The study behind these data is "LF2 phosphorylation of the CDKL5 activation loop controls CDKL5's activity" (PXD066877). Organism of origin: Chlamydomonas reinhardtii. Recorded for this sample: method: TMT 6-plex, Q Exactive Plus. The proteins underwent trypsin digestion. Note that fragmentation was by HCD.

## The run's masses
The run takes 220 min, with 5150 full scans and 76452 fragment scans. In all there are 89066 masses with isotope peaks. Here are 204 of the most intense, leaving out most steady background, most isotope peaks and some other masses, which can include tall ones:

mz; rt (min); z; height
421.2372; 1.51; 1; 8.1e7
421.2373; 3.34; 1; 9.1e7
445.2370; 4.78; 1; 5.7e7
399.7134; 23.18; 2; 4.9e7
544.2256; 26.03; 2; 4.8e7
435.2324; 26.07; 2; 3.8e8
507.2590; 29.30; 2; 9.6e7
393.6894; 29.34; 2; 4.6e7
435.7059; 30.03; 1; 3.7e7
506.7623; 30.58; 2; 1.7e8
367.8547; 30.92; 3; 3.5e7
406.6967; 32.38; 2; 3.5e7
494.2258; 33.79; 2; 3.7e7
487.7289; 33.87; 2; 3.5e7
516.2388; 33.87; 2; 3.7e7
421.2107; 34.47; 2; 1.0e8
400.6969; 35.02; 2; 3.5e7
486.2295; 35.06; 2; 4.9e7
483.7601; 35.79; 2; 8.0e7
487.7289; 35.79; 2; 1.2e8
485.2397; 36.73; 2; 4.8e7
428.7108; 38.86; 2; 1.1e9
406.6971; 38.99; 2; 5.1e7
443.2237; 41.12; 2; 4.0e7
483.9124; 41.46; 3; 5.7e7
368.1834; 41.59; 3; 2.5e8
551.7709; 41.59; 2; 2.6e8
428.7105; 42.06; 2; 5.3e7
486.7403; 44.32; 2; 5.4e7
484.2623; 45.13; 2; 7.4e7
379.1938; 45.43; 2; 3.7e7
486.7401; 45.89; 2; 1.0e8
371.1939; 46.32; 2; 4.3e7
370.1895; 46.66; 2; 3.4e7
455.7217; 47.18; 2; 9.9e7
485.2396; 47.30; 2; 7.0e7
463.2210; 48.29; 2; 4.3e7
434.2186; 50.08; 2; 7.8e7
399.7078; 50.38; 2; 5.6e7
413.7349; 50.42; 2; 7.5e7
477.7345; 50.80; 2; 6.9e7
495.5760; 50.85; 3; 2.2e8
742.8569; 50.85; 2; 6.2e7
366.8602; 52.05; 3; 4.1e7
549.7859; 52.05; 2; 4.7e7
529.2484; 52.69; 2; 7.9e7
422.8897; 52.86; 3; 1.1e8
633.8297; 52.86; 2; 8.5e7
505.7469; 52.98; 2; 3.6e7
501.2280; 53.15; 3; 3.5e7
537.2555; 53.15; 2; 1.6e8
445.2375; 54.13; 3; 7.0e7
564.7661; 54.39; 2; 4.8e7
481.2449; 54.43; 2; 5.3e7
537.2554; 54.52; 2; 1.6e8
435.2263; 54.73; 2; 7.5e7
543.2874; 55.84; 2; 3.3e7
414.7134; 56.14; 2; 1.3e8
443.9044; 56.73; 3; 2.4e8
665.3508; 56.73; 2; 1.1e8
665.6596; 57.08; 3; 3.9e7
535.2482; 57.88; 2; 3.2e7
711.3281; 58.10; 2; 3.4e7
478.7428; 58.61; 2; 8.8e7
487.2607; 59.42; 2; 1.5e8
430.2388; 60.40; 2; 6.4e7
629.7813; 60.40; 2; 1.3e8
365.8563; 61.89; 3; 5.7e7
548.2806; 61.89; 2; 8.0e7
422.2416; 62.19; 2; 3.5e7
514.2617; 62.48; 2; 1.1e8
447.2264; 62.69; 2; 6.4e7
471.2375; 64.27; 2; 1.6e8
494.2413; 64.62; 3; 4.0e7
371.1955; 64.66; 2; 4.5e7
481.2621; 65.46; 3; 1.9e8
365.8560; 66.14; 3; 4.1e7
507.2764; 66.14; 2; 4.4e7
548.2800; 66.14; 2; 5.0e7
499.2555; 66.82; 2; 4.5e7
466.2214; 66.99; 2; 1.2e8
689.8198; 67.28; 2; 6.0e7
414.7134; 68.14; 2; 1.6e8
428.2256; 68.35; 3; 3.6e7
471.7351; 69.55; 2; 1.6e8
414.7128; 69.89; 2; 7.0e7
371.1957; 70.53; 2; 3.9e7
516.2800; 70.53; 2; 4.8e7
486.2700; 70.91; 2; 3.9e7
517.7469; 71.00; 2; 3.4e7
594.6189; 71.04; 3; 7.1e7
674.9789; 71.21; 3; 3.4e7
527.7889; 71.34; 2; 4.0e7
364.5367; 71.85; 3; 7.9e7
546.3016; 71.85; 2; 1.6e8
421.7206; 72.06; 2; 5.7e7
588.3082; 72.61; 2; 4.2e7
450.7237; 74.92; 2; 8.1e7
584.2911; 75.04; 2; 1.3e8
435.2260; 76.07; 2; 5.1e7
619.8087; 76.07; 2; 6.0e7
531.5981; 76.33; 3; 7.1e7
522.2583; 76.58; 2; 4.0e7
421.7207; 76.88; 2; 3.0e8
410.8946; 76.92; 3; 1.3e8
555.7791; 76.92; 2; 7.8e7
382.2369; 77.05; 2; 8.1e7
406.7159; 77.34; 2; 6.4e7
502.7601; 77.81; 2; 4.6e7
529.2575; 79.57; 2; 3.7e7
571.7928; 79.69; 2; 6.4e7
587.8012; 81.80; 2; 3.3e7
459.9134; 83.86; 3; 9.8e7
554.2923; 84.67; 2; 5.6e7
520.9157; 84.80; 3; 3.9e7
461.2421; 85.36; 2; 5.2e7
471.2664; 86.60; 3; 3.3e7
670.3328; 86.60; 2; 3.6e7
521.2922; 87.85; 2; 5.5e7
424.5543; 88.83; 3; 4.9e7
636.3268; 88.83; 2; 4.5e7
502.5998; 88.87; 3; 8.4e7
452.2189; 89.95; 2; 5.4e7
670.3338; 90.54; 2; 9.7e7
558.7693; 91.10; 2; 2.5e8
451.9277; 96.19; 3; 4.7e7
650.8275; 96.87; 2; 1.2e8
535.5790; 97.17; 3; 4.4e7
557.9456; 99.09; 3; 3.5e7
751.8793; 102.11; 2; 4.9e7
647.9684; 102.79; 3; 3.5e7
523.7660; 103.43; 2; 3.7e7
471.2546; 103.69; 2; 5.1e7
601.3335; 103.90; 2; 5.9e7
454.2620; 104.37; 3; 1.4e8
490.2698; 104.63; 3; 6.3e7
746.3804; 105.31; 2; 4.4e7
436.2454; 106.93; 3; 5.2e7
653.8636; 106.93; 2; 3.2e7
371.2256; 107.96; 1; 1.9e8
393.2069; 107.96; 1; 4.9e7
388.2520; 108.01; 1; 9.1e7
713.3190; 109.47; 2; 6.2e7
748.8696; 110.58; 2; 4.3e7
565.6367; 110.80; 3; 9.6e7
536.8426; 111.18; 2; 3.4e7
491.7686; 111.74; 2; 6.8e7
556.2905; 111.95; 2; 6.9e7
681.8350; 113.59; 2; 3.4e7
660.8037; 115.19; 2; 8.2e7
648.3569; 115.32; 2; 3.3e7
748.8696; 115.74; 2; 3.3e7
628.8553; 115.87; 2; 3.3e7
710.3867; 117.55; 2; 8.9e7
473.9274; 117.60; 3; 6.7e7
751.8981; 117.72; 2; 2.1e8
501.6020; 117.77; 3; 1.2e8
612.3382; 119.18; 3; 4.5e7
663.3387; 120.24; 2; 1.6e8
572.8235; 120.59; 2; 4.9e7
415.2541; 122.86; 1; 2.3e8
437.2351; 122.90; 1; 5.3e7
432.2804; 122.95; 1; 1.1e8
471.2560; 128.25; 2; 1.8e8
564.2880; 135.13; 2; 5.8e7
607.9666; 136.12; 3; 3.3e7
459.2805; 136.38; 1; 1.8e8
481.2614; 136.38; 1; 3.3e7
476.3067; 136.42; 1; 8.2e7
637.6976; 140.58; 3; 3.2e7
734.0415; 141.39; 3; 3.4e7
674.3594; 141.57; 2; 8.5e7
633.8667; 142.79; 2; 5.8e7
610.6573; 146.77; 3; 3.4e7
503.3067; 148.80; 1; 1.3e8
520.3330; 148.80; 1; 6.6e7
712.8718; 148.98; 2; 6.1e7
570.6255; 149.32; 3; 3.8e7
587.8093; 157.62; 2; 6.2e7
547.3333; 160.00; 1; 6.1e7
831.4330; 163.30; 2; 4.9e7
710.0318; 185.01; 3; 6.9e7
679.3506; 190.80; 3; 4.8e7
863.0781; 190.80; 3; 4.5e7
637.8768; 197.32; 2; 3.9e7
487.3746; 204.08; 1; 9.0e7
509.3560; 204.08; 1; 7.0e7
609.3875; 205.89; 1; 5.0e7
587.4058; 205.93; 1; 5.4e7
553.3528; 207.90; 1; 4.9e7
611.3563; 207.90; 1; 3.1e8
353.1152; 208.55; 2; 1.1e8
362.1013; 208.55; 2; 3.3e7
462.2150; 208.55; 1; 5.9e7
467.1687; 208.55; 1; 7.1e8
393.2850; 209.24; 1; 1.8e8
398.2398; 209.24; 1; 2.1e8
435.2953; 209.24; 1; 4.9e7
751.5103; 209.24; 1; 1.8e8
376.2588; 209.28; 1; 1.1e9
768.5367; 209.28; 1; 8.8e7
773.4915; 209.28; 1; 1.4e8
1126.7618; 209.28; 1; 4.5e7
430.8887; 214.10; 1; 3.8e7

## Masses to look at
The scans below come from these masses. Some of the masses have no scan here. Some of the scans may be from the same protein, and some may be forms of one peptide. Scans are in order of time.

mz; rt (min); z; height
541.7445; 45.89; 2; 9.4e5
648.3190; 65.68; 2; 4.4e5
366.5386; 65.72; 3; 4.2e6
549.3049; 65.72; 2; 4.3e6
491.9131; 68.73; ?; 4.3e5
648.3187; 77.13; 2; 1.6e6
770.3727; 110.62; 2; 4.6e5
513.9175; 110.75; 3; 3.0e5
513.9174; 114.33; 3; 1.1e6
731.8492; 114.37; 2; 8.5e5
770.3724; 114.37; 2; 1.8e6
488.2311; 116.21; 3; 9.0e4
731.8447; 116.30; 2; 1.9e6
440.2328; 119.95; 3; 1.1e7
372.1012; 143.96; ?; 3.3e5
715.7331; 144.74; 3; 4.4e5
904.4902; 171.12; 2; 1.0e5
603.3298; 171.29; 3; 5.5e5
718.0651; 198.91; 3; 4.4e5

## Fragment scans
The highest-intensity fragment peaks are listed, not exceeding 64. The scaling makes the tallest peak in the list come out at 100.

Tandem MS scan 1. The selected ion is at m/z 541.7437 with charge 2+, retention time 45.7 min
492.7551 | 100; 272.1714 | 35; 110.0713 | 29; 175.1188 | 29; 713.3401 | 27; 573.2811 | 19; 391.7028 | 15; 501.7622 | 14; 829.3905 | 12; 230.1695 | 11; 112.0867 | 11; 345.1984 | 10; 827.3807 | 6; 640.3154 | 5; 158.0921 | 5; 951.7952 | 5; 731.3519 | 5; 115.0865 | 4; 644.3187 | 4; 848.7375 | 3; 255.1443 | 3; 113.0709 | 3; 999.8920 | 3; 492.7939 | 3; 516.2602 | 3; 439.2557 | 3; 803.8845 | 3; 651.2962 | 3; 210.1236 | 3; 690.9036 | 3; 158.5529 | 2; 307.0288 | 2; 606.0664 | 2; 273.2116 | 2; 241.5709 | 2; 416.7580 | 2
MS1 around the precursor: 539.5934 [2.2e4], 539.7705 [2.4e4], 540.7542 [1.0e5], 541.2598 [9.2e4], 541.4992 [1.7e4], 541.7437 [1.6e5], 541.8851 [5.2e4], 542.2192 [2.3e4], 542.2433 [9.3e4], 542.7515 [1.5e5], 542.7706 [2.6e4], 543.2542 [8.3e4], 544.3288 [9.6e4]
Annotation:
mz,ion
175.1188,y1
272.1714,y2
345.1984,b1
516.2602,b4
573.2811,b5
644.3187,b6
158.0921,y1-NH3
255.1443,y2-NH3
640.3154,y8-H3PO4
713.3401,b7-H3PO4
492.7551,precursor-H3PO4++
112.0867,imm R-NH3
230.1695,tag ion
Leading candidate: (tmt)-DGGGGAS(ph)PR [99%]

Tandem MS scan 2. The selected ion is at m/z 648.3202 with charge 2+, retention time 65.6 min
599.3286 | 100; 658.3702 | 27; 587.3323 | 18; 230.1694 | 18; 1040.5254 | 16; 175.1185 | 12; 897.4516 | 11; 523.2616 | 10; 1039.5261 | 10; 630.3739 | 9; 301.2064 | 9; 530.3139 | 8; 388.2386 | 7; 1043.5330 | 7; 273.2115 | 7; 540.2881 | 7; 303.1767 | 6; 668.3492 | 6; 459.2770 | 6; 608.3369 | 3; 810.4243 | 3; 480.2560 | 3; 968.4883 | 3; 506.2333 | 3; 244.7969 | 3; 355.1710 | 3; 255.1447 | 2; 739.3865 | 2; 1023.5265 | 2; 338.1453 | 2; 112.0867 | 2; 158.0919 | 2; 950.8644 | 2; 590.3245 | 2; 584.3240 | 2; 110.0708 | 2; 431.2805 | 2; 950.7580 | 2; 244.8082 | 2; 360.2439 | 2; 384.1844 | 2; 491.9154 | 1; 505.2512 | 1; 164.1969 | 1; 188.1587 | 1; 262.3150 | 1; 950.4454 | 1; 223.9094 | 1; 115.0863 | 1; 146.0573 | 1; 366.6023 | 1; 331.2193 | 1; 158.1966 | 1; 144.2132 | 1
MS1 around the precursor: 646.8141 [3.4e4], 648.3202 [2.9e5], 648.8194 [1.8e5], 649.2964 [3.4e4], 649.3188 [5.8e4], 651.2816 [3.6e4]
Annotation:
mz,ion
175.1185,y1
303.1767,y2
301.2064,b1
388.2386,b2
459.2770,b3
530.3139,b4
587.3323,b5
658.3702,b6
158.0919,y1-NH3
540.2881,y5-H3PO4
668.3492,y7-H3PO4
739.3865,y8-H3PO4
810.4243,y9-H3PO4
897.4516,y10-H3PO4
273.2115,a1
360.2439,a2
431.2805,a3
630.3739,a6
599.3286,precursor-H3PO4++
112.0867,imm R-NH3
230.1694,tag ion
Leading candidate: (tmt)-ASAAGAPAS(ph)QR [99%]

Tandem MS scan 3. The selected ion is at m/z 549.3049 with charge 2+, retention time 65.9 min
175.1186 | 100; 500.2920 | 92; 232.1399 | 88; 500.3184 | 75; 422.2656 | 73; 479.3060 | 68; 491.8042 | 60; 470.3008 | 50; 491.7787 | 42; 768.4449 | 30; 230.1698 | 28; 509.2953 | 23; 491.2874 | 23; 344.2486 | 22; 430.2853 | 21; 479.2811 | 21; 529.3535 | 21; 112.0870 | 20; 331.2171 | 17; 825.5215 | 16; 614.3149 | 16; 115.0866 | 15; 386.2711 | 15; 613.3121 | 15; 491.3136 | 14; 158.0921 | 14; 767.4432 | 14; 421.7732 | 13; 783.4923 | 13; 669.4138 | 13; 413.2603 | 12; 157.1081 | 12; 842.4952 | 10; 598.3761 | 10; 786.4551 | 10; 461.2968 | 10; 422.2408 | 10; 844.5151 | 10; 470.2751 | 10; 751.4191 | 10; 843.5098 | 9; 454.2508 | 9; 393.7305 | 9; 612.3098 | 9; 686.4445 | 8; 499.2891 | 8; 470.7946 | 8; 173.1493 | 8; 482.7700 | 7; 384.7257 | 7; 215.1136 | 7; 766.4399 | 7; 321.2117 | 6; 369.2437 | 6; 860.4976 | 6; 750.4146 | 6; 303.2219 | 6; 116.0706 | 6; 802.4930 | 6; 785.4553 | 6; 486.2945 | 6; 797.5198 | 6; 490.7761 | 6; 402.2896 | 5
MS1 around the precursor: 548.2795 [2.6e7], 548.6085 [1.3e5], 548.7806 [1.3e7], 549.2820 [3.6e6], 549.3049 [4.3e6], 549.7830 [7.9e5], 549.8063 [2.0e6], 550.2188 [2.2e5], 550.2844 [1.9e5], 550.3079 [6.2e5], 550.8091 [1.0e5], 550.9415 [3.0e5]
Annotation:
mz,ion
175.1186,y1
331.2171,b1
430.2853,b2
529.3535,b3
157.1081,y1-H2O
158.0921,y1-NH3
598.3761,b4-H3PO4
669.4138,b5-H3PO4
825.5215,b6-H3PO4
413.2603,b6-H3PO4++
303.2219,a1
402.2896,a2
500.3184,precursor-H3PO4++
112.0870,imm R-NH3
230.1698,tag ion
Leading candidate: (tmt)-TVVS(ph)ARR [85%]

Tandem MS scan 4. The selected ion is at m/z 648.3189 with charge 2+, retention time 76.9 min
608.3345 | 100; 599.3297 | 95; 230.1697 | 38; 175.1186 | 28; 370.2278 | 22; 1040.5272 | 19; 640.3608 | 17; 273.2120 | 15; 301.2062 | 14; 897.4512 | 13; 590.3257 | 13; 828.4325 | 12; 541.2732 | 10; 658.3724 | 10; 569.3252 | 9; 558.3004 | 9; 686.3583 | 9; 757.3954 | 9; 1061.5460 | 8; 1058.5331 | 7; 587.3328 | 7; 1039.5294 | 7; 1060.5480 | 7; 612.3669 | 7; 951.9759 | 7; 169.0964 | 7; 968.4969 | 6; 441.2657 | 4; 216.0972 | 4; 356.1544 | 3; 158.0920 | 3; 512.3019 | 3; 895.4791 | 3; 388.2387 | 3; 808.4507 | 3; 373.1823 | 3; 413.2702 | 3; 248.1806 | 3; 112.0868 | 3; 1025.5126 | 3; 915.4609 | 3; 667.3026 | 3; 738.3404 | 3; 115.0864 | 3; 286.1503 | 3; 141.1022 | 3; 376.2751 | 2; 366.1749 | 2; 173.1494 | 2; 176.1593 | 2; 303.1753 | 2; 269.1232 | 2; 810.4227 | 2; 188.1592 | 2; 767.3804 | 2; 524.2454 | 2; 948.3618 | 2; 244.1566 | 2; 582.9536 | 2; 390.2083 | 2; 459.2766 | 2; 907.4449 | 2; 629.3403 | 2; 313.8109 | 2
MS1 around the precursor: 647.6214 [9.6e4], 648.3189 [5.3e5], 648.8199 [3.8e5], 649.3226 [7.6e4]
Same precursor as scan 2, but 11 min later. A modification may sit on another residue here, which would move the fragments between the two sites. The peaks in common include that scan's b1, y1 and y2.
Annotation:
mz,ion
175.1186,y1
303.1753,y2
390.2083,y3
558.3004,y5
629.3403,y6
686.3583,y7
757.3954,y8
828.4325,y9
301.2062,b1
667.3026,b5
738.3404,b6
158.0920,y1-NH3
286.1503,y2-NH3
373.1823,y3-NH3
541.2732,y5-NH3
810.4227,y9-H2O
897.4512,y10-H3PO4
370.2278,b2-H3PO4
441.2657,b3-H3PO4
512.3019,b4-H3PO4
569.3252,b5-H3PO4
640.3608,b6-H3PO4
808.4507,b8-H3PO4
895.4791,b9-H3PO4
273.2120,a1
599.3297,precursor-H3PO4++
141.1022,int AP-CO
169.0964,int AP
216.0972,int SQ
112.0868,imm R-NH3
230.1697,tag ion
Leading candidate: (tmt)-AS(ph)AAGAPASQR [99%]

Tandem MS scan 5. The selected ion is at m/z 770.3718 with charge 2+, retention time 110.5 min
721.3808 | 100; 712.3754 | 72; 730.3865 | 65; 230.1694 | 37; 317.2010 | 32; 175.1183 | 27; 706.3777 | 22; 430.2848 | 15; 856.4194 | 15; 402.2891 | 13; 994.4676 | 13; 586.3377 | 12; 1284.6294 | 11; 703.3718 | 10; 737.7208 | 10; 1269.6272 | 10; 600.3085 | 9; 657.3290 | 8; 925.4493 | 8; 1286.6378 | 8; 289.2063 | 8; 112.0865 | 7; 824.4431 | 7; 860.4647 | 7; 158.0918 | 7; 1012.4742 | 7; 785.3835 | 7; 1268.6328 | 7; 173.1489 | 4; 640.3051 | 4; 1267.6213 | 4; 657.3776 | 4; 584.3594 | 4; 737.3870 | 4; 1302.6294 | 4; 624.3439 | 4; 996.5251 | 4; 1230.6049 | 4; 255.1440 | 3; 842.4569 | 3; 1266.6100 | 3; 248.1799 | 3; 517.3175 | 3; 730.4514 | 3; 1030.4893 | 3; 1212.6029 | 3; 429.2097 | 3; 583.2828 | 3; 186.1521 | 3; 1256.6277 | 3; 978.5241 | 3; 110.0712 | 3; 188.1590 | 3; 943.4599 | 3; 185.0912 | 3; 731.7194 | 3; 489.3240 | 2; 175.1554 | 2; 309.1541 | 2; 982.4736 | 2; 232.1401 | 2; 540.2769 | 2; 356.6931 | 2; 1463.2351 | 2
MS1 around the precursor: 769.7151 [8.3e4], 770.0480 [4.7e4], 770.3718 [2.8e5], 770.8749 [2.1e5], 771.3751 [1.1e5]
Annotation:
mz,ion
175.1183,y1
600.3085,y6
657.3290,y7
785.3835,y9
856.4194,y10
317.2010,b1
430.2848,b2
517.3175,b3
158.0918,y1-NH3
429.2097,y4-NH3
583.2828,y6-NH3
640.3051,y7-NH3
925.4493,y11-H3PO4
1012.4742,y12-H3PO4
586.3377,b4-H3PO4
657.3776,b5-H3PO4
842.4569,b8-H3PO4
996.5251,b10-H3PO4
289.2063,a1
402.2891,a2
489.3240,a3
721.3808,precursor-H3PO4++
185.0912,int PS
309.1541,int GPGP
112.0865,imm R-NH3
230.1694,tag ion
Leading candidate: (tmt)-SLSS(ph)AGAGPGPSSR [95%]

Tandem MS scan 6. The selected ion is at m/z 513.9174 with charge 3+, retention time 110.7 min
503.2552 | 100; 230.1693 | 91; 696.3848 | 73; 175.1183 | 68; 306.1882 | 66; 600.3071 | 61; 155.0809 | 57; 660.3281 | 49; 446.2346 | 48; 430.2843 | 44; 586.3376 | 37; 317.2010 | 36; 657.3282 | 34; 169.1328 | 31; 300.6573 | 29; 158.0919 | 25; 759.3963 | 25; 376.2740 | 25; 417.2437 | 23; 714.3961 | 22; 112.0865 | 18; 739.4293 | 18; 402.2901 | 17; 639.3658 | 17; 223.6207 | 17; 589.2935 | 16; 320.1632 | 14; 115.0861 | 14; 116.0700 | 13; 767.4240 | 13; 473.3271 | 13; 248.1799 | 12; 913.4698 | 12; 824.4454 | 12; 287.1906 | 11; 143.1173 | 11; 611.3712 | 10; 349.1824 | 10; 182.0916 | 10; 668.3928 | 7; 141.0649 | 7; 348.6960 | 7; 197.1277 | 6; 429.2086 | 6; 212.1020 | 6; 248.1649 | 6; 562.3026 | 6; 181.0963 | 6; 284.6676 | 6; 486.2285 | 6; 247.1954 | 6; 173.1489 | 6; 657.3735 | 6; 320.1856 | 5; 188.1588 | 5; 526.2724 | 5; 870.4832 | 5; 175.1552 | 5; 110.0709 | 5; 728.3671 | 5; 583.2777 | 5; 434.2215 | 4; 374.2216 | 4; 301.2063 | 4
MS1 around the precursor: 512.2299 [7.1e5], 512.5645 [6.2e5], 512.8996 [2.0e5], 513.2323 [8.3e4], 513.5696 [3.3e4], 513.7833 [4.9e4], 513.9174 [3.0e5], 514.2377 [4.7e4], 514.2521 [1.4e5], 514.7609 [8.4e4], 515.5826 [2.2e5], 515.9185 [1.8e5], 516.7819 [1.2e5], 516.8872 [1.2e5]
The same neutral mass as scan 5, in a different charge state and at about the same time. Recurring here: that scan's b1, b2, y1, y6 and y7.
Annotation:
mz,ion
175.1183,y1
349.1824,y3
446.2346,y4
223.6207,y4++
503.2552,y5
600.3071,y6
300.6573,y6++
657.3282,y7
728.3671,y8
317.2010,b1
430.2843,b2
158.0919,y1-NH3
429.2086,y4-NH3
486.2285,y5-NH3
583.2777,y6-NH3
320.1632,y7-H2O++
586.3376,b4-H3PO4
657.3735,b5-H3PO4
714.3961,b6-H3PO4
402.2901,a2
155.0809,int GP
212.1020,int GPG
112.0865,imm R-NH3
230.1693,tag ion
Leading candidate: (tmt)-SLSS(ph)AGAGPGPSSR [55%]; else (tmt)-SLS(ph)SAGAGPGPSSR [45%]
The site of the modification is ambiguous.

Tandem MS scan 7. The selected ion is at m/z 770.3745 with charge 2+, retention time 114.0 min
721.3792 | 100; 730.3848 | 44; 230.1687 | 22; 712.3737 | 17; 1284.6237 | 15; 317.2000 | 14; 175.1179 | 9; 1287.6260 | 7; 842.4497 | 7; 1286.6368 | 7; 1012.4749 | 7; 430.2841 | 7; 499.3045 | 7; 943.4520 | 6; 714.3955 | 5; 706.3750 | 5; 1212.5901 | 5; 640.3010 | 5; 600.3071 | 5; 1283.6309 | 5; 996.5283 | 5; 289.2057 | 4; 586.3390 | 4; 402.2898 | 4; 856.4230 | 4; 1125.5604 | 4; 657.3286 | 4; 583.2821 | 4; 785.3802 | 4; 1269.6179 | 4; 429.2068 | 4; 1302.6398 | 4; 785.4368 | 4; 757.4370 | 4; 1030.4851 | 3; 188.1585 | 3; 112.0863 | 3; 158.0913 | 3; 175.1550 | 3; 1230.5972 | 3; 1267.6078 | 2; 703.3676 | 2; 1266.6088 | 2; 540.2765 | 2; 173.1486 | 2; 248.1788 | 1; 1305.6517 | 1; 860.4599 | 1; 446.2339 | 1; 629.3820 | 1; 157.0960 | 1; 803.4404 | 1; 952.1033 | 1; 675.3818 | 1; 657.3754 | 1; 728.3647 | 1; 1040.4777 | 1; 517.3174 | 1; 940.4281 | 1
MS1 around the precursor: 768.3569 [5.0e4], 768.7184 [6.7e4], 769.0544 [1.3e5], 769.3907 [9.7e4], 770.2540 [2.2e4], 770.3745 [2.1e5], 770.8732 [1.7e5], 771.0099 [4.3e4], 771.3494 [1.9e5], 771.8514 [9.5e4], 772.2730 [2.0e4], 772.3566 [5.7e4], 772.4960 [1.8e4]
Same precursor as scan 5, but 3 min later. A modification may sit on another residue here, which would move the fragments between the two sites. The peaks in common include scan 5's b1, b2, y1, y6, y7, y9 and y10.
Annotation:
mz,ion
175.1179,y1
446.2339,y4
600.3071,y6
657.3286,y7
728.3647,y8
785.3802,y9
856.4230,y10
943.4520,y11
317.2000,b1
430.2841,b2
940.4281,b8
158.0913,y1-NH3
429.2068,y4-NH3
583.2821,y6-NH3
640.3010,y7-NH3
1012.4749,y12-H3PO4
1125.5604,y13-H3PO4
499.3045,b3-H3PO4
586.3390,b4-H3PO4
657.3754,b5-H3PO4
714.3955,b6-H3PO4
785.4368,b7-H3PO4
842.4497,b8-H3PO4
996.5283,b10-H3PO4
289.2057,a1
402.2898,a2
721.3792,precursor-H3PO4++
112.0863,imm R-NH3
230.1687,tag ion
Leading candidate: (tmt)-SLS(ph)SAGAGPGPSSR [75%]; else (tmt)-SLSS(ph)AGAGPGPSSR [25%]
The site of the modification is ambiguous.

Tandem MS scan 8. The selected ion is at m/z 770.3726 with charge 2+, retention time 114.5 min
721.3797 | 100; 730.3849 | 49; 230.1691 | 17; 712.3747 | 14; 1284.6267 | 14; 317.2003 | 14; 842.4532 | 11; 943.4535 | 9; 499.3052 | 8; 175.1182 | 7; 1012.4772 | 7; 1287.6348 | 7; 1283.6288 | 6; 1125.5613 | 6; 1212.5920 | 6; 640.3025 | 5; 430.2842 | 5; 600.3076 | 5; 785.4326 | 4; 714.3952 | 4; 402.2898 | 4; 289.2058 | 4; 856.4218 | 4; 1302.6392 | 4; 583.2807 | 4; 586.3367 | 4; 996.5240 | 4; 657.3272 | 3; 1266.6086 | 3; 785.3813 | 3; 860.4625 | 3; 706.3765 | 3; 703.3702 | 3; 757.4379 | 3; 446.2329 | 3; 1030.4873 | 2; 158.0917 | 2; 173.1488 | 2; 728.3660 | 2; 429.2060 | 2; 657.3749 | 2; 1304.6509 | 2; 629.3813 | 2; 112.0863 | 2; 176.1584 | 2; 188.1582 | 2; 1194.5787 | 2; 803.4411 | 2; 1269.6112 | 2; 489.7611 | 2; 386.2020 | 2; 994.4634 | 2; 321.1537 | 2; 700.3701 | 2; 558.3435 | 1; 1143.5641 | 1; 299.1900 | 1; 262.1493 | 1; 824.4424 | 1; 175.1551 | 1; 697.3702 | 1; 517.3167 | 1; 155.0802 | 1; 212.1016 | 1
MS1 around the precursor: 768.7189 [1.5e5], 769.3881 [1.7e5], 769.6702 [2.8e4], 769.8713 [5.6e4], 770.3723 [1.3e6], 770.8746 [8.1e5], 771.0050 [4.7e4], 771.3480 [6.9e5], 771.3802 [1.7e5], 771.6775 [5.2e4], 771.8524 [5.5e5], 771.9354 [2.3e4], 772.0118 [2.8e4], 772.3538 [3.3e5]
Same precursor as scan 5, but 4 min later. A modification may sit on another residue here, which would move the fragments between the two sites. Shared peaks include that scan's b1, b2, y1, y6, y7, y9 and y10.
Annotation:
mz,ion
175.1182,y1
262.1493,y2
446.2329,y4
600.3076,y6
657.3272,y7
728.3660,y8
785.3813,y9
856.4218,y10
943.4535,y11
317.2003,b1
430.2842,b2
158.0917,y1-NH3
429.2060,y4-NH3
583.2807,y6-NH3
640.3025,y7-NH3
1012.4772,y12-H3PO4
1125.5613,y13-H3PO4
499.3052,b3-H3PO4
586.3367,b4-H3PO4
657.3749,b5-H3PO4
714.3952,b6-H3PO4
785.4326,b7-H3PO4
842.4532,b8-H3PO4
996.5240,b10-H3PO4
289.2058,a1
402.2898,a2
721.3797,precursor-H3PO4++
155.0802,int GP
212.1016,int GPG
112.0863,imm R-NH3
230.1691,tag ion
Leading candidate: (tmt)-SLS(ph)SAGAGPGPSSR [85%]; else (tmt)-SLSS(ph)AGAGPGPSSR [10%]
The site of the modification is ambiguous.

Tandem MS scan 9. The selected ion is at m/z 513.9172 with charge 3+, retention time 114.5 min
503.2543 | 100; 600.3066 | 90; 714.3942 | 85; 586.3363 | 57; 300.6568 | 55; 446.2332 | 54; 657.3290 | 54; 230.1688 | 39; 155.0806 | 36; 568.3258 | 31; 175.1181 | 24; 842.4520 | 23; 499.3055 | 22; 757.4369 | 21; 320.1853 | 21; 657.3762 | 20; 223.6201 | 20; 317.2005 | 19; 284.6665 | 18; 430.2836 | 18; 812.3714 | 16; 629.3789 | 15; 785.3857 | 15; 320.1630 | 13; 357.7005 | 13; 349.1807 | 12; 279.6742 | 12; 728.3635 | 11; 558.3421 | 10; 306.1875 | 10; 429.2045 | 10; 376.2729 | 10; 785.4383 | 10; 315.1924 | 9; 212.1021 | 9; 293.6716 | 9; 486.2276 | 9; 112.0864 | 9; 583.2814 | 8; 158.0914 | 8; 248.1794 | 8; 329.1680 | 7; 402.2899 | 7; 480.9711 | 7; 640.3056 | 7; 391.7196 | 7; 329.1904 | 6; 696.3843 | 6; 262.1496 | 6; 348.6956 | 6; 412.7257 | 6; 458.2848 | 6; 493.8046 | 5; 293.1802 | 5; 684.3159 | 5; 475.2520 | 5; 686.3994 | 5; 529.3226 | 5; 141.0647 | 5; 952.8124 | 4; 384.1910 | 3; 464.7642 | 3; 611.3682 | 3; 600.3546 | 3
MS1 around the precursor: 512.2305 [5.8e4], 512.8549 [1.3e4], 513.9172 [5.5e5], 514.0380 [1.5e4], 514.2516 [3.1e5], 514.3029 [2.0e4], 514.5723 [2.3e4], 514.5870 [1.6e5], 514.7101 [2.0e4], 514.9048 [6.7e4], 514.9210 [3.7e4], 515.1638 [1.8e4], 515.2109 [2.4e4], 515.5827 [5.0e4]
Same neutral mass as scan 5, at another charge, but 4 min later. A modification may sit on another residue here, which would move the fragments between the two sites. Shared peaks include that scan's b1, b2, y1, y6, y7 and y9.
Annotation:
mz,ion
175.1181,y1
262.1496,y2
349.1807,y3
446.2332,y4
223.6201,y4++
503.2543,y5
600.3066,y6
300.6568,y6++
657.3290,y7
329.1680,y7++
728.3635,y8
785.3857,y9
317.2005,b1
430.2836,b2
684.3159,b4
812.3714,b6
158.0914,y1-NH3
429.2045,y4-NH3
486.2276,y5-NH3
583.2814,y6-NH3
640.3056,y7-NH3
320.1630,y7-H2O++
384.1910,y9-H2O++
499.3055,b3-H3PO4
586.3363,b4-H3PO4
657.3762,b5-H3PO4
714.3942,b6-H3PO4
785.4383,b7-H3PO4
842.4520,b8-H3PO4
402.2899,a2
155.0806,int GP
212.1021,int GPG
112.0864,imm R-NH3
230.1688,tag ion
Leading candidate: (tmt)-SLS(ph)SAGAGPGPSSR [85%]; else (tmt)-SLSS(ph)AGAGPGPSSR [10%]
The site of the modification is ambiguous.

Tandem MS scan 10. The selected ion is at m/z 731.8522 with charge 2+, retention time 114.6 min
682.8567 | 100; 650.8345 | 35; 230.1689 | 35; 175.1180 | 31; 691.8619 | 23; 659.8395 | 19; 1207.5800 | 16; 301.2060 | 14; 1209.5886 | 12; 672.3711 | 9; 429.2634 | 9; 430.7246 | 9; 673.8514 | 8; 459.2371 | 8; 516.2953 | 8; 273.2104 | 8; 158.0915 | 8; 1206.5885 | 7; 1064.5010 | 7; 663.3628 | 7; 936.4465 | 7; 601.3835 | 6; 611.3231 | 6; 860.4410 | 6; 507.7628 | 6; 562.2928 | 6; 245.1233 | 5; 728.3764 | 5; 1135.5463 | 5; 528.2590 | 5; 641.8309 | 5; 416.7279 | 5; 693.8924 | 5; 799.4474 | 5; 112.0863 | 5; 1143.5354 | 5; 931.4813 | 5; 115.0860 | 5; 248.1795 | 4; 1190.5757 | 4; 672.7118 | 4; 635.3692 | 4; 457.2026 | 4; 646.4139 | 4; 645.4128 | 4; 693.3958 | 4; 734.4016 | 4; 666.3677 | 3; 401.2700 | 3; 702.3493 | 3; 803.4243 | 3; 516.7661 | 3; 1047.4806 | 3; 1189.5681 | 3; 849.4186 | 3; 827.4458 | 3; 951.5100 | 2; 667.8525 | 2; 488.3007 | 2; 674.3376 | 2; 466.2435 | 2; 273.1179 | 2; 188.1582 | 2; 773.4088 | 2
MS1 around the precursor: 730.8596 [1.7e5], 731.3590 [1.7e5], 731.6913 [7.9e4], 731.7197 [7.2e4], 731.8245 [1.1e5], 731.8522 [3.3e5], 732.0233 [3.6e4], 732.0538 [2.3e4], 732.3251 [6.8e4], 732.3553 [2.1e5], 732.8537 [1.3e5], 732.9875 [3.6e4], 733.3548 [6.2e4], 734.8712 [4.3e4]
Annotation:
mz,ion
175.1180,y1
562.2928,y6
301.2060,b1
429.2634,b2
516.2953,b3
663.3628,b4
734.4016,b5
158.0915,y1-NH3
245.1233,y2-NH3
702.3493,y8-H3PO4
849.4186,y9-H3PO4
936.4465,y10-H3PO4
1064.5010,y11-H3PO4
803.4243,b6-H3PO4
860.4410,b7-H3PO4
931.4813,b8-H3PO4
273.2104,a1
401.2700,a2
488.3007,a3
635.3692,a4
682.8567,precursor-H3PO4++
112.0863,imm R-NH3
230.1689,tag ion
Leading candidate: (tmt)-AQSFAS(ph)GATASR [99%]

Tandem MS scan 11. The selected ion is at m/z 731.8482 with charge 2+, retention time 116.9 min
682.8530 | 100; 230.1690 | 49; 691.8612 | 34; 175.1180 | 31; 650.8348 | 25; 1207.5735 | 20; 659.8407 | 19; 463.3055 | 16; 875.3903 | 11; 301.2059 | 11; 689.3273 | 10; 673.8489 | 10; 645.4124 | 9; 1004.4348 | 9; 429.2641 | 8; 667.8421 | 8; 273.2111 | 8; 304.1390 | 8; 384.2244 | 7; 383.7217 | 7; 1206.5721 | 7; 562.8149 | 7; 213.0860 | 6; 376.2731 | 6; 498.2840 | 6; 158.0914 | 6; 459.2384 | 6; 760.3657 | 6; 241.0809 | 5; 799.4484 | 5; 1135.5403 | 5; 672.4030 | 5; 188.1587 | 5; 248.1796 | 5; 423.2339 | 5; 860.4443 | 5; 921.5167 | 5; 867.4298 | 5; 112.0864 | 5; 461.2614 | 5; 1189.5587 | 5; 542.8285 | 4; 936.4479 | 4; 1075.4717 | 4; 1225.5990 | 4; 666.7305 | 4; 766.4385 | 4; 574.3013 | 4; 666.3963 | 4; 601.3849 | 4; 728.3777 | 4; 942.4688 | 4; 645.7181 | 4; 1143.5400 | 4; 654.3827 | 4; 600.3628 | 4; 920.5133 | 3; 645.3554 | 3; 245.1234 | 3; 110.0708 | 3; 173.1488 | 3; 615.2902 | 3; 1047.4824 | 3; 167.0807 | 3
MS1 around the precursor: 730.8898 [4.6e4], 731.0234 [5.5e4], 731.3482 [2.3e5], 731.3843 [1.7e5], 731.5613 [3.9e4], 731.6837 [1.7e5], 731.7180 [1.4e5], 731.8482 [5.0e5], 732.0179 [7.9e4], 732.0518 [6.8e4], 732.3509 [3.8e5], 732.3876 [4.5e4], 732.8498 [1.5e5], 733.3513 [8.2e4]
The same precursor as scan 10, but 2 min later. A modification may sit on another residue here, which would move the fragments between the two sites. The peaks in common include scan 10's b1, b2 and y1.
Annotation:
mz,ion
175.1180,y1
867.4298,y9
301.2059,b1
429.2641,b2
158.0914,y1-NH3
245.1234,y2-NH3
936.4479,y10-H3PO4
498.2840,b3-H3PO4
645.3554,b4-H3PO4
860.4443,b7-H3PO4
273.2111,a1
682.8530,precursor-H3PO4++
112.0864,imm R-NH3
230.1690,tag ion
Leading candidate: (tmt)-AQS(ph)FASGATASR [98%]

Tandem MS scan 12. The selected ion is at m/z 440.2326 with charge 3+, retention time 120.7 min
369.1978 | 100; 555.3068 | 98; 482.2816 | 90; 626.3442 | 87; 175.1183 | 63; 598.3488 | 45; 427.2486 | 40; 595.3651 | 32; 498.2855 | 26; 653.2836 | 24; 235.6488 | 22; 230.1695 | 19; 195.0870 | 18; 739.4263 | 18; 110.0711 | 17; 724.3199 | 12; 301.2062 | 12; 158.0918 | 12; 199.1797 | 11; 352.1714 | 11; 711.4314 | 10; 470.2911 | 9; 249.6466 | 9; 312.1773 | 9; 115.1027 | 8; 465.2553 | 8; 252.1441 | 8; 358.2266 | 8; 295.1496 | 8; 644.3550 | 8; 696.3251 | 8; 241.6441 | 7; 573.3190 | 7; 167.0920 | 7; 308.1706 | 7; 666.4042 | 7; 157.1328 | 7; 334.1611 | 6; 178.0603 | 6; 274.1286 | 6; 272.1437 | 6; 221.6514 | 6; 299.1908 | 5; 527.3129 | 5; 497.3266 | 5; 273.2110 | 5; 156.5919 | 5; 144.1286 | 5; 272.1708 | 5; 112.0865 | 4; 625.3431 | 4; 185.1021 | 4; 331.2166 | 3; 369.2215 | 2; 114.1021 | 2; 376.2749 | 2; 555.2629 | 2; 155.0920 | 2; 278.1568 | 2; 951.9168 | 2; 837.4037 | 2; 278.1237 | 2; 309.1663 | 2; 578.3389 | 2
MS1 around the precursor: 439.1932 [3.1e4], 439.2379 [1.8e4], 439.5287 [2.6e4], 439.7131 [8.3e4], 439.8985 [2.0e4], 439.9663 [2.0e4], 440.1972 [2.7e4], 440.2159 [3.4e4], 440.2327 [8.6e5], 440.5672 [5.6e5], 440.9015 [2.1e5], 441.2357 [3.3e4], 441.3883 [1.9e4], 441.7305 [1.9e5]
Annotation:
mz,ion
175.1183,y1
312.1773,y2
156.5919,y2++
369.1978,y3
185.1021,y3++
482.2816,y4
241.6441,y4++
595.3651,y5
666.4042,y6
301.2062,b1
358.2266,b2
653.2836,b5
724.3199,b6
837.4037,b7
158.0918,y1-NH3
295.1496,y2-NH3
352.1714,y3-NH3
465.2553,y4-NH3
578.3389,y5-NH3
427.2486,b3-H3PO4
498.2855,b4-H3PO4
555.3068,b5-H3PO4
626.3442,b6-H3PO4
739.4263,b7-H3PO4
273.2110,a1
696.3251,a6
167.0920,int GH-CO
195.0870,int GH
308.1706,int IGH
110.0711,imm H
112.0865,imm R-NH3
230.1695,tag ion
Leading candidate: (tmt)-AGS(ph)AGALIGHR [99%]

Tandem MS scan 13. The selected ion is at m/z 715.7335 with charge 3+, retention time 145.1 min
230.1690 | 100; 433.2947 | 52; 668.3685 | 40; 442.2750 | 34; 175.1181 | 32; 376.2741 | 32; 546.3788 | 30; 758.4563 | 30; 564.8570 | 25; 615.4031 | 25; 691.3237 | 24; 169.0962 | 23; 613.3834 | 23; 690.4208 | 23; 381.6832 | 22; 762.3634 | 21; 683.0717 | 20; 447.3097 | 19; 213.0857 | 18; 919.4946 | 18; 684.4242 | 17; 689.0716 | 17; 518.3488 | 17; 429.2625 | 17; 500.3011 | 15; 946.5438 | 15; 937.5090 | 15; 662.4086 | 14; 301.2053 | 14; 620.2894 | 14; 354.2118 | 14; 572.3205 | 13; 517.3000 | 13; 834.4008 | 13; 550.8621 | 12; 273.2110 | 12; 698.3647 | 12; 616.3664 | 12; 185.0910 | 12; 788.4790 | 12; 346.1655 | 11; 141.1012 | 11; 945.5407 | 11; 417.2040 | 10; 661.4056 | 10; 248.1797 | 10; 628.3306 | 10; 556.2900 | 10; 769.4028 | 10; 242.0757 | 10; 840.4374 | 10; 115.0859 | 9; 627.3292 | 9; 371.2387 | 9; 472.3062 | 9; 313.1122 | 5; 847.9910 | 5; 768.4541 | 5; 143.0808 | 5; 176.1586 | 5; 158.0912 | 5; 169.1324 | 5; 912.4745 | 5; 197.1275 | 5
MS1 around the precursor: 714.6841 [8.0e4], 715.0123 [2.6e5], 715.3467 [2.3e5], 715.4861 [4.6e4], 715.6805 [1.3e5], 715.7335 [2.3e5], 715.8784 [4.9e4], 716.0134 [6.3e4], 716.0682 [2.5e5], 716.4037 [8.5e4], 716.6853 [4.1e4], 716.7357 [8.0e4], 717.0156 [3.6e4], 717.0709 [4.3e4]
Annotation:
mz,ion
175.1181,y1
371.2387,y3
442.2750,y4
668.3685,y6
301.2053,b1
429.2625,b2
500.3011,b3
613.3834,b4
684.4242,b5
564.8570,b7++
158.0912,y1-NH3
354.2118,y3-NH3
919.4946,y9-H3PO4
690.4208,b10-H3PO4++
273.2110,a1
472.3062,a3
683.0717,precursor-H3PO4+++
230.1690,tag ion
Leading candidate: (tmt)-AQALASK(tmt)PAT(ph)PEAPVR [85%]; else (tmt)-AQALAS(ph)K(tmt)PATPEAPVR [15%]
The site of the modification is ambiguous.

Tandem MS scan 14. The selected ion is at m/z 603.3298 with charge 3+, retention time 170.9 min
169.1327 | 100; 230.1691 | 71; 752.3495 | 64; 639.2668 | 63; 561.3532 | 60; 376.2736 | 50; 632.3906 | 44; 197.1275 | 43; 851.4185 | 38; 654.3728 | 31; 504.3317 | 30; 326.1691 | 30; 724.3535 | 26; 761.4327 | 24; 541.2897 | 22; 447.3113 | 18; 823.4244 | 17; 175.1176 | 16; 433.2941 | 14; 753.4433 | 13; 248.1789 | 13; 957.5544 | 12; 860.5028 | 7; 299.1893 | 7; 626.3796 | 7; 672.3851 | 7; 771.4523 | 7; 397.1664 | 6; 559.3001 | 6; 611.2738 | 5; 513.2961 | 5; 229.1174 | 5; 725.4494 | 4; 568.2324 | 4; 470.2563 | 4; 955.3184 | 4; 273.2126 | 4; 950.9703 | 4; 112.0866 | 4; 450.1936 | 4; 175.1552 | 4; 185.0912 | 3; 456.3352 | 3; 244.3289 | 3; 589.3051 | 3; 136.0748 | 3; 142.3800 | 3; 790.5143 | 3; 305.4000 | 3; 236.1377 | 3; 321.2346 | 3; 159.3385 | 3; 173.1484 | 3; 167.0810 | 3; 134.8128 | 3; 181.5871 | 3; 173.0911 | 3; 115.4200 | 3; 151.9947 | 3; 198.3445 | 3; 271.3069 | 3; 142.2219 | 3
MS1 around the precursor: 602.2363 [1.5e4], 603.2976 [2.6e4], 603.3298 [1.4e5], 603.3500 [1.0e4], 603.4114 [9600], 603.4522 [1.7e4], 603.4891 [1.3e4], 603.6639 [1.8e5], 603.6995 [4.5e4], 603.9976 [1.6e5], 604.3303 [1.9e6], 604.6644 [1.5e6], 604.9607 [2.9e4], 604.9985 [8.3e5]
Annotation:
mz,ion
376.2736,y1
447.3113,y2
504.3317,y3
561.3532,y4
632.3906,y5
761.4327,y6
860.5028,y7
957.5544,y8
397.1664,b1
568.2324,b4
639.2668,b5
752.3495,b6
851.4185,b7
470.2563,b4-H3PO4
541.2897,b5-H3PO4
654.3728,b6-H3PO4
753.4433,b7-H3PO4
611.2738,a5
724.3535,a6
823.4244,a7
169.1327,int VP-CO
197.1275,int VP
229.1174,int VE
326.1691,int PVE
230.1691,tag ion
Leading candidate: (tmt)-S(ph)GGGALVPVEAGGAK(tmt) [99%]

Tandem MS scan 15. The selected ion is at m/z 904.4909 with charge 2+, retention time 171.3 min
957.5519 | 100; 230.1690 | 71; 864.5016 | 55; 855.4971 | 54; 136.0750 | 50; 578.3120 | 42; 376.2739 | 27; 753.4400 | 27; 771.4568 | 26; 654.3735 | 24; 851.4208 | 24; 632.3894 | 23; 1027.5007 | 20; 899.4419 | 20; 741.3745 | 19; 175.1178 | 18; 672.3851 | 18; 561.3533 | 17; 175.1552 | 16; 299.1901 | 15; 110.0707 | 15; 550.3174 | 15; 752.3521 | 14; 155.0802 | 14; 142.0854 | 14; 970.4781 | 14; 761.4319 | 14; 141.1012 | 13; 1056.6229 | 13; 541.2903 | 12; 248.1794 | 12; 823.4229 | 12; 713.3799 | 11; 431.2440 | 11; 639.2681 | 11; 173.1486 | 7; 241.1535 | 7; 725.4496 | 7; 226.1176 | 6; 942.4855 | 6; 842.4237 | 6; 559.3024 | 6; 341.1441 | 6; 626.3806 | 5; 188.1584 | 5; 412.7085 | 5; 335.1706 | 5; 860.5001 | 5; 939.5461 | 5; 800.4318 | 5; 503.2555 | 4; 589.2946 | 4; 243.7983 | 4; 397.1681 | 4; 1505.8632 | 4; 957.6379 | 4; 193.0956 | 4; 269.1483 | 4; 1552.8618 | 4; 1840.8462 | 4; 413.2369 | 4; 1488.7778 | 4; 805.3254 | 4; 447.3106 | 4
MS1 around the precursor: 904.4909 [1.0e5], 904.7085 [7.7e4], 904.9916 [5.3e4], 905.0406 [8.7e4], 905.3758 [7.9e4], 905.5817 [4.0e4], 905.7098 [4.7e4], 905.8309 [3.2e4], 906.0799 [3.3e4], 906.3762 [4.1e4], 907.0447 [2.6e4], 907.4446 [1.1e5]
The same neutral mass as scan 14, at another charge and at about the same time. The peaks in common include that scan's b7, y1, y2, y4, y5, y6, y7 and y8.
Annotation:
mz,ion
376.2739,y1
447.3106,y2
561.3533,y4
632.3894,y5
761.4319,y6
860.5001,y7
957.5519,y8
1056.6229,y9
397.1681,b1
639.2681,b5
752.3521,b6
851.4208,b7
939.5461,y8-H2O
413.2369,b3-H3PO4
541.2903,b5-H3PO4
654.3735,b6-H3PO4
753.4400,b7-H3PO4
823.4229,a7
855.4971,precursor-H3PO4++
230.1690,tag ion
Leading candidate: (tmt)-S(ph)GGGALVPVEAGGAK(tmt) [99%]

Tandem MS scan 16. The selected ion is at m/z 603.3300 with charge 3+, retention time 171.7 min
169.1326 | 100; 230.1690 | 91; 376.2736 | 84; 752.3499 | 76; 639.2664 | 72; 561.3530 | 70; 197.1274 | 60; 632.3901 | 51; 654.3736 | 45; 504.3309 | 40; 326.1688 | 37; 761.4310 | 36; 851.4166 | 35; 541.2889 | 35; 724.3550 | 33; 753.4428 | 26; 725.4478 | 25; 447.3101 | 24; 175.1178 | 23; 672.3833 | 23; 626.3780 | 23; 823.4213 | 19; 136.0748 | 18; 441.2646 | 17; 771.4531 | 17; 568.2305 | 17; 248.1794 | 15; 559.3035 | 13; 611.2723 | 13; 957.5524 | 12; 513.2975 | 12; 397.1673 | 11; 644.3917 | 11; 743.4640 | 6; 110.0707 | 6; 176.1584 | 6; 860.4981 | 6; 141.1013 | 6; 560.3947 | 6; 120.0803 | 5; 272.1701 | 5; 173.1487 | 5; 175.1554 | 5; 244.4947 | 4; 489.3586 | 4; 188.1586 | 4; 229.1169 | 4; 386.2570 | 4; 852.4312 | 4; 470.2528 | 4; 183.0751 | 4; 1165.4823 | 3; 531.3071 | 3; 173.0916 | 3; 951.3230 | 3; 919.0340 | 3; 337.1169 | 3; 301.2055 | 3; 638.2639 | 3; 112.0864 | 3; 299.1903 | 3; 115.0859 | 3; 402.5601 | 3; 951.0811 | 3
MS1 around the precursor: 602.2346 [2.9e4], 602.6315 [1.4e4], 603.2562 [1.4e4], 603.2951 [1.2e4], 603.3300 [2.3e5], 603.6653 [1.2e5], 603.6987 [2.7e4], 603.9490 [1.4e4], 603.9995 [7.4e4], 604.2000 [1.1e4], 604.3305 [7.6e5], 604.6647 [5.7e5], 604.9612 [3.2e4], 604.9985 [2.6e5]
Same precursor as scan 14. Shared peaks include that scan's y1, y2, y3, y4, y5, y6, y7 and y8.
Annotation:
mz,ion
376.2736,y1
447.3101,y2
504.3309,y3
561.3530,y4
632.3901,y5
761.4310,y6
860.4981,y7
957.5524,y8
397.1673,b1
568.2305,b4
639.2664,b5
752.3499,b6
851.4166,b7
470.2528,b4-H3PO4
541.2889,b5-H3PO4
654.3736,b6-H3PO4
753.4428,b7-H3PO4
611.2723,a5
724.3550,a6
823.4213,a7
169.1326,int VP-CO
197.1274,int VP
229.1169,int VE
326.1688,int PVE
230.1690,tag ion
Leading candidate: (tmt)-S(ph)GGGALVPVEAGGAK(tmt) [99%]

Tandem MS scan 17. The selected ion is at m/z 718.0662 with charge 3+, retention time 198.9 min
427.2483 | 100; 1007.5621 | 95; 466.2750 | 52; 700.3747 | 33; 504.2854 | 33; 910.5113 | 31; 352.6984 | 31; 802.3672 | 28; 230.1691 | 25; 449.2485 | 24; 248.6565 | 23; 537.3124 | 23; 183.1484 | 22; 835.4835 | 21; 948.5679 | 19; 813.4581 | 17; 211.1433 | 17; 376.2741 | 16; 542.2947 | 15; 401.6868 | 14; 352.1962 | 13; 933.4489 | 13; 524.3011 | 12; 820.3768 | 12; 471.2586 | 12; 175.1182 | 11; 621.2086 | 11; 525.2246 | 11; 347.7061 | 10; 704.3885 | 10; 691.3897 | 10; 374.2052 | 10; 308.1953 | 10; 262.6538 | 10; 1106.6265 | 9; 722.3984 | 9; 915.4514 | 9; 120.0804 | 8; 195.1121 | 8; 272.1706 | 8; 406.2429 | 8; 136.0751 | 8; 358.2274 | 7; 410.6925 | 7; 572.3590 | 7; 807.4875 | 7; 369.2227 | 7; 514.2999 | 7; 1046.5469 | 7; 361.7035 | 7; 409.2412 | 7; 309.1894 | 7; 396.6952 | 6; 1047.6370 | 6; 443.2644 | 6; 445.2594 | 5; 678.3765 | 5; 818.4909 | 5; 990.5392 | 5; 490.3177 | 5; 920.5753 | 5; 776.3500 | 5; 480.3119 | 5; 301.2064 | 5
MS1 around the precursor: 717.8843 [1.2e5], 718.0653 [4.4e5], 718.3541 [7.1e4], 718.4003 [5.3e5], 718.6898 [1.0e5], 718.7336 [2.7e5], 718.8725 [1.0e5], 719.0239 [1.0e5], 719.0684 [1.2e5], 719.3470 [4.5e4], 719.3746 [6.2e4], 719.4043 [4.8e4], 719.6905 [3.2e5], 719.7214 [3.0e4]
Annotation:
mz,ion
175.1182,y1
272.1706,y2
369.2227,y3
466.2750,y4
537.3124,y5
700.3747,y6
813.4581,y7
910.5113,y8
1007.5621,y9
504.2854,y9++
1106.6265,y10
301.2064,b1
358.2274,b2
525.2246,b3
820.3768,b6
1046.5469,b8
352.1962,y3-NH3
449.2485,y4-NH3
990.5392,y9-NH3
427.2483,b3-H3PO4
524.3011,b4-H3PO4
722.3984,b6-H3PO4
802.3672,b6-H2O
835.4835,b7-H3PO4
915.4514,b7-H2O
948.5679,b8-H3PO4
1047.6370,b9-H3PO4
183.1484,int PL-CO
195.1121,int PP
211.1433,int PL
308.1953,int PPL
374.2052,int PLY
409.2412,int PPTL
471.2586,int PPLY
542.2947,int PPLYA
136.0751,imm Y
230.1691,tag ion
Leading candidate: (tmt)-AGS(ph)PPTLLVPPLYAPPPR [99%]

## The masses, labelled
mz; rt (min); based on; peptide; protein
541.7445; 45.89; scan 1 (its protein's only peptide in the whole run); (tmt)-DGGGGAS(ph)PR; RING-type domain-containing protein (A0A2K3DP53) (rests on one peptide)
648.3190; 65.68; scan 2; (tmt)-ASAAGAPAS(ph)QR; Uncharacterized protein (A0A2K3E742)
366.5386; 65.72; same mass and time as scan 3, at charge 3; (tmt)-TVVS(ph)ARR; Caltractin (P05434)
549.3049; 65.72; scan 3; (tmt)-TVVS(ph)ARR; Caltractin (P05434)
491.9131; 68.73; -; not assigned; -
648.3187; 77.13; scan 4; (tmt)-AS(ph)AAGAPASQR; Uncharacterized protein (A0A2K3E742)
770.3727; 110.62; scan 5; (tmt)-SLSS(ph)AGAGPGPSSR; Uncharacterized protein (A0A2K3E742)
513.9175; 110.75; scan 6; (tmt)-SLSS(ph)AGAGPGPSSR (site uncertain); Uncharacterized protein (A0A2K3E742)
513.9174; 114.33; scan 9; (tmt)-SLS(ph)SAGAGPGPSSR (site uncertain); Uncharacterized protein (A0A2K3E742)
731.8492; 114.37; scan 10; (tmt)-AQSFAS(ph)GATASR; Uncharacterized protein (A0A2K3E742)
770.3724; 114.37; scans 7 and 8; (tmt)-SLS(ph)SAGAGPGPSSR (site uncertain); Uncharacterized protein (A0A2K3E742)
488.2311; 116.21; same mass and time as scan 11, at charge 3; (tmt)-AQS(ph)FASGATASR; Uncharacterized protein (A0A2K3E742)
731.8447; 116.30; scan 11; (tmt)-AQS(ph)FASGATASR; Uncharacterized protein (A0A2K3E742)
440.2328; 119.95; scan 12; (tmt)-AGS(ph)AGALIGHR; Uncharacterized protein (A0A2K3E742)
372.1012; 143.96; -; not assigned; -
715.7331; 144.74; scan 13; (tmt)-AQALASK(tmt)PAT(ph)PEAPVR (site uncertain); Uncharacterized protein (A0A2K3E742)
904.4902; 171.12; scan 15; (tmt)-S(ph)GGGALVPVEAGGAK(tmt); Uncharacterized protein (A0A2K3E742)
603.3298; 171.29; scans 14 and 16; (tmt)-S(ph)GGGALVPVEAGGAK(tmt); Uncharacterized protein (A0A2K3E742)
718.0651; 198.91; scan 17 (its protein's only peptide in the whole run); (tmt)-AGS(ph)PPTLLVPPLYAPPPR; HotDog ACOT-type domain-containing protein (A0A2K3DVI7) (rests on one peptide)

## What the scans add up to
- Scans 2, 4, 5, 6, 7, 8, 9, 10, 11, 12, 13, 14, 15 and 16: 6 peptides of Uncharacterized protein (CHLRE_01g034500v5, A0A2K3E742). These scans cover residues 3112-3127, 3253-3266, 3282-3292, 3500-3510, 3699-3713 and 3810-3821 of its 4587 residues.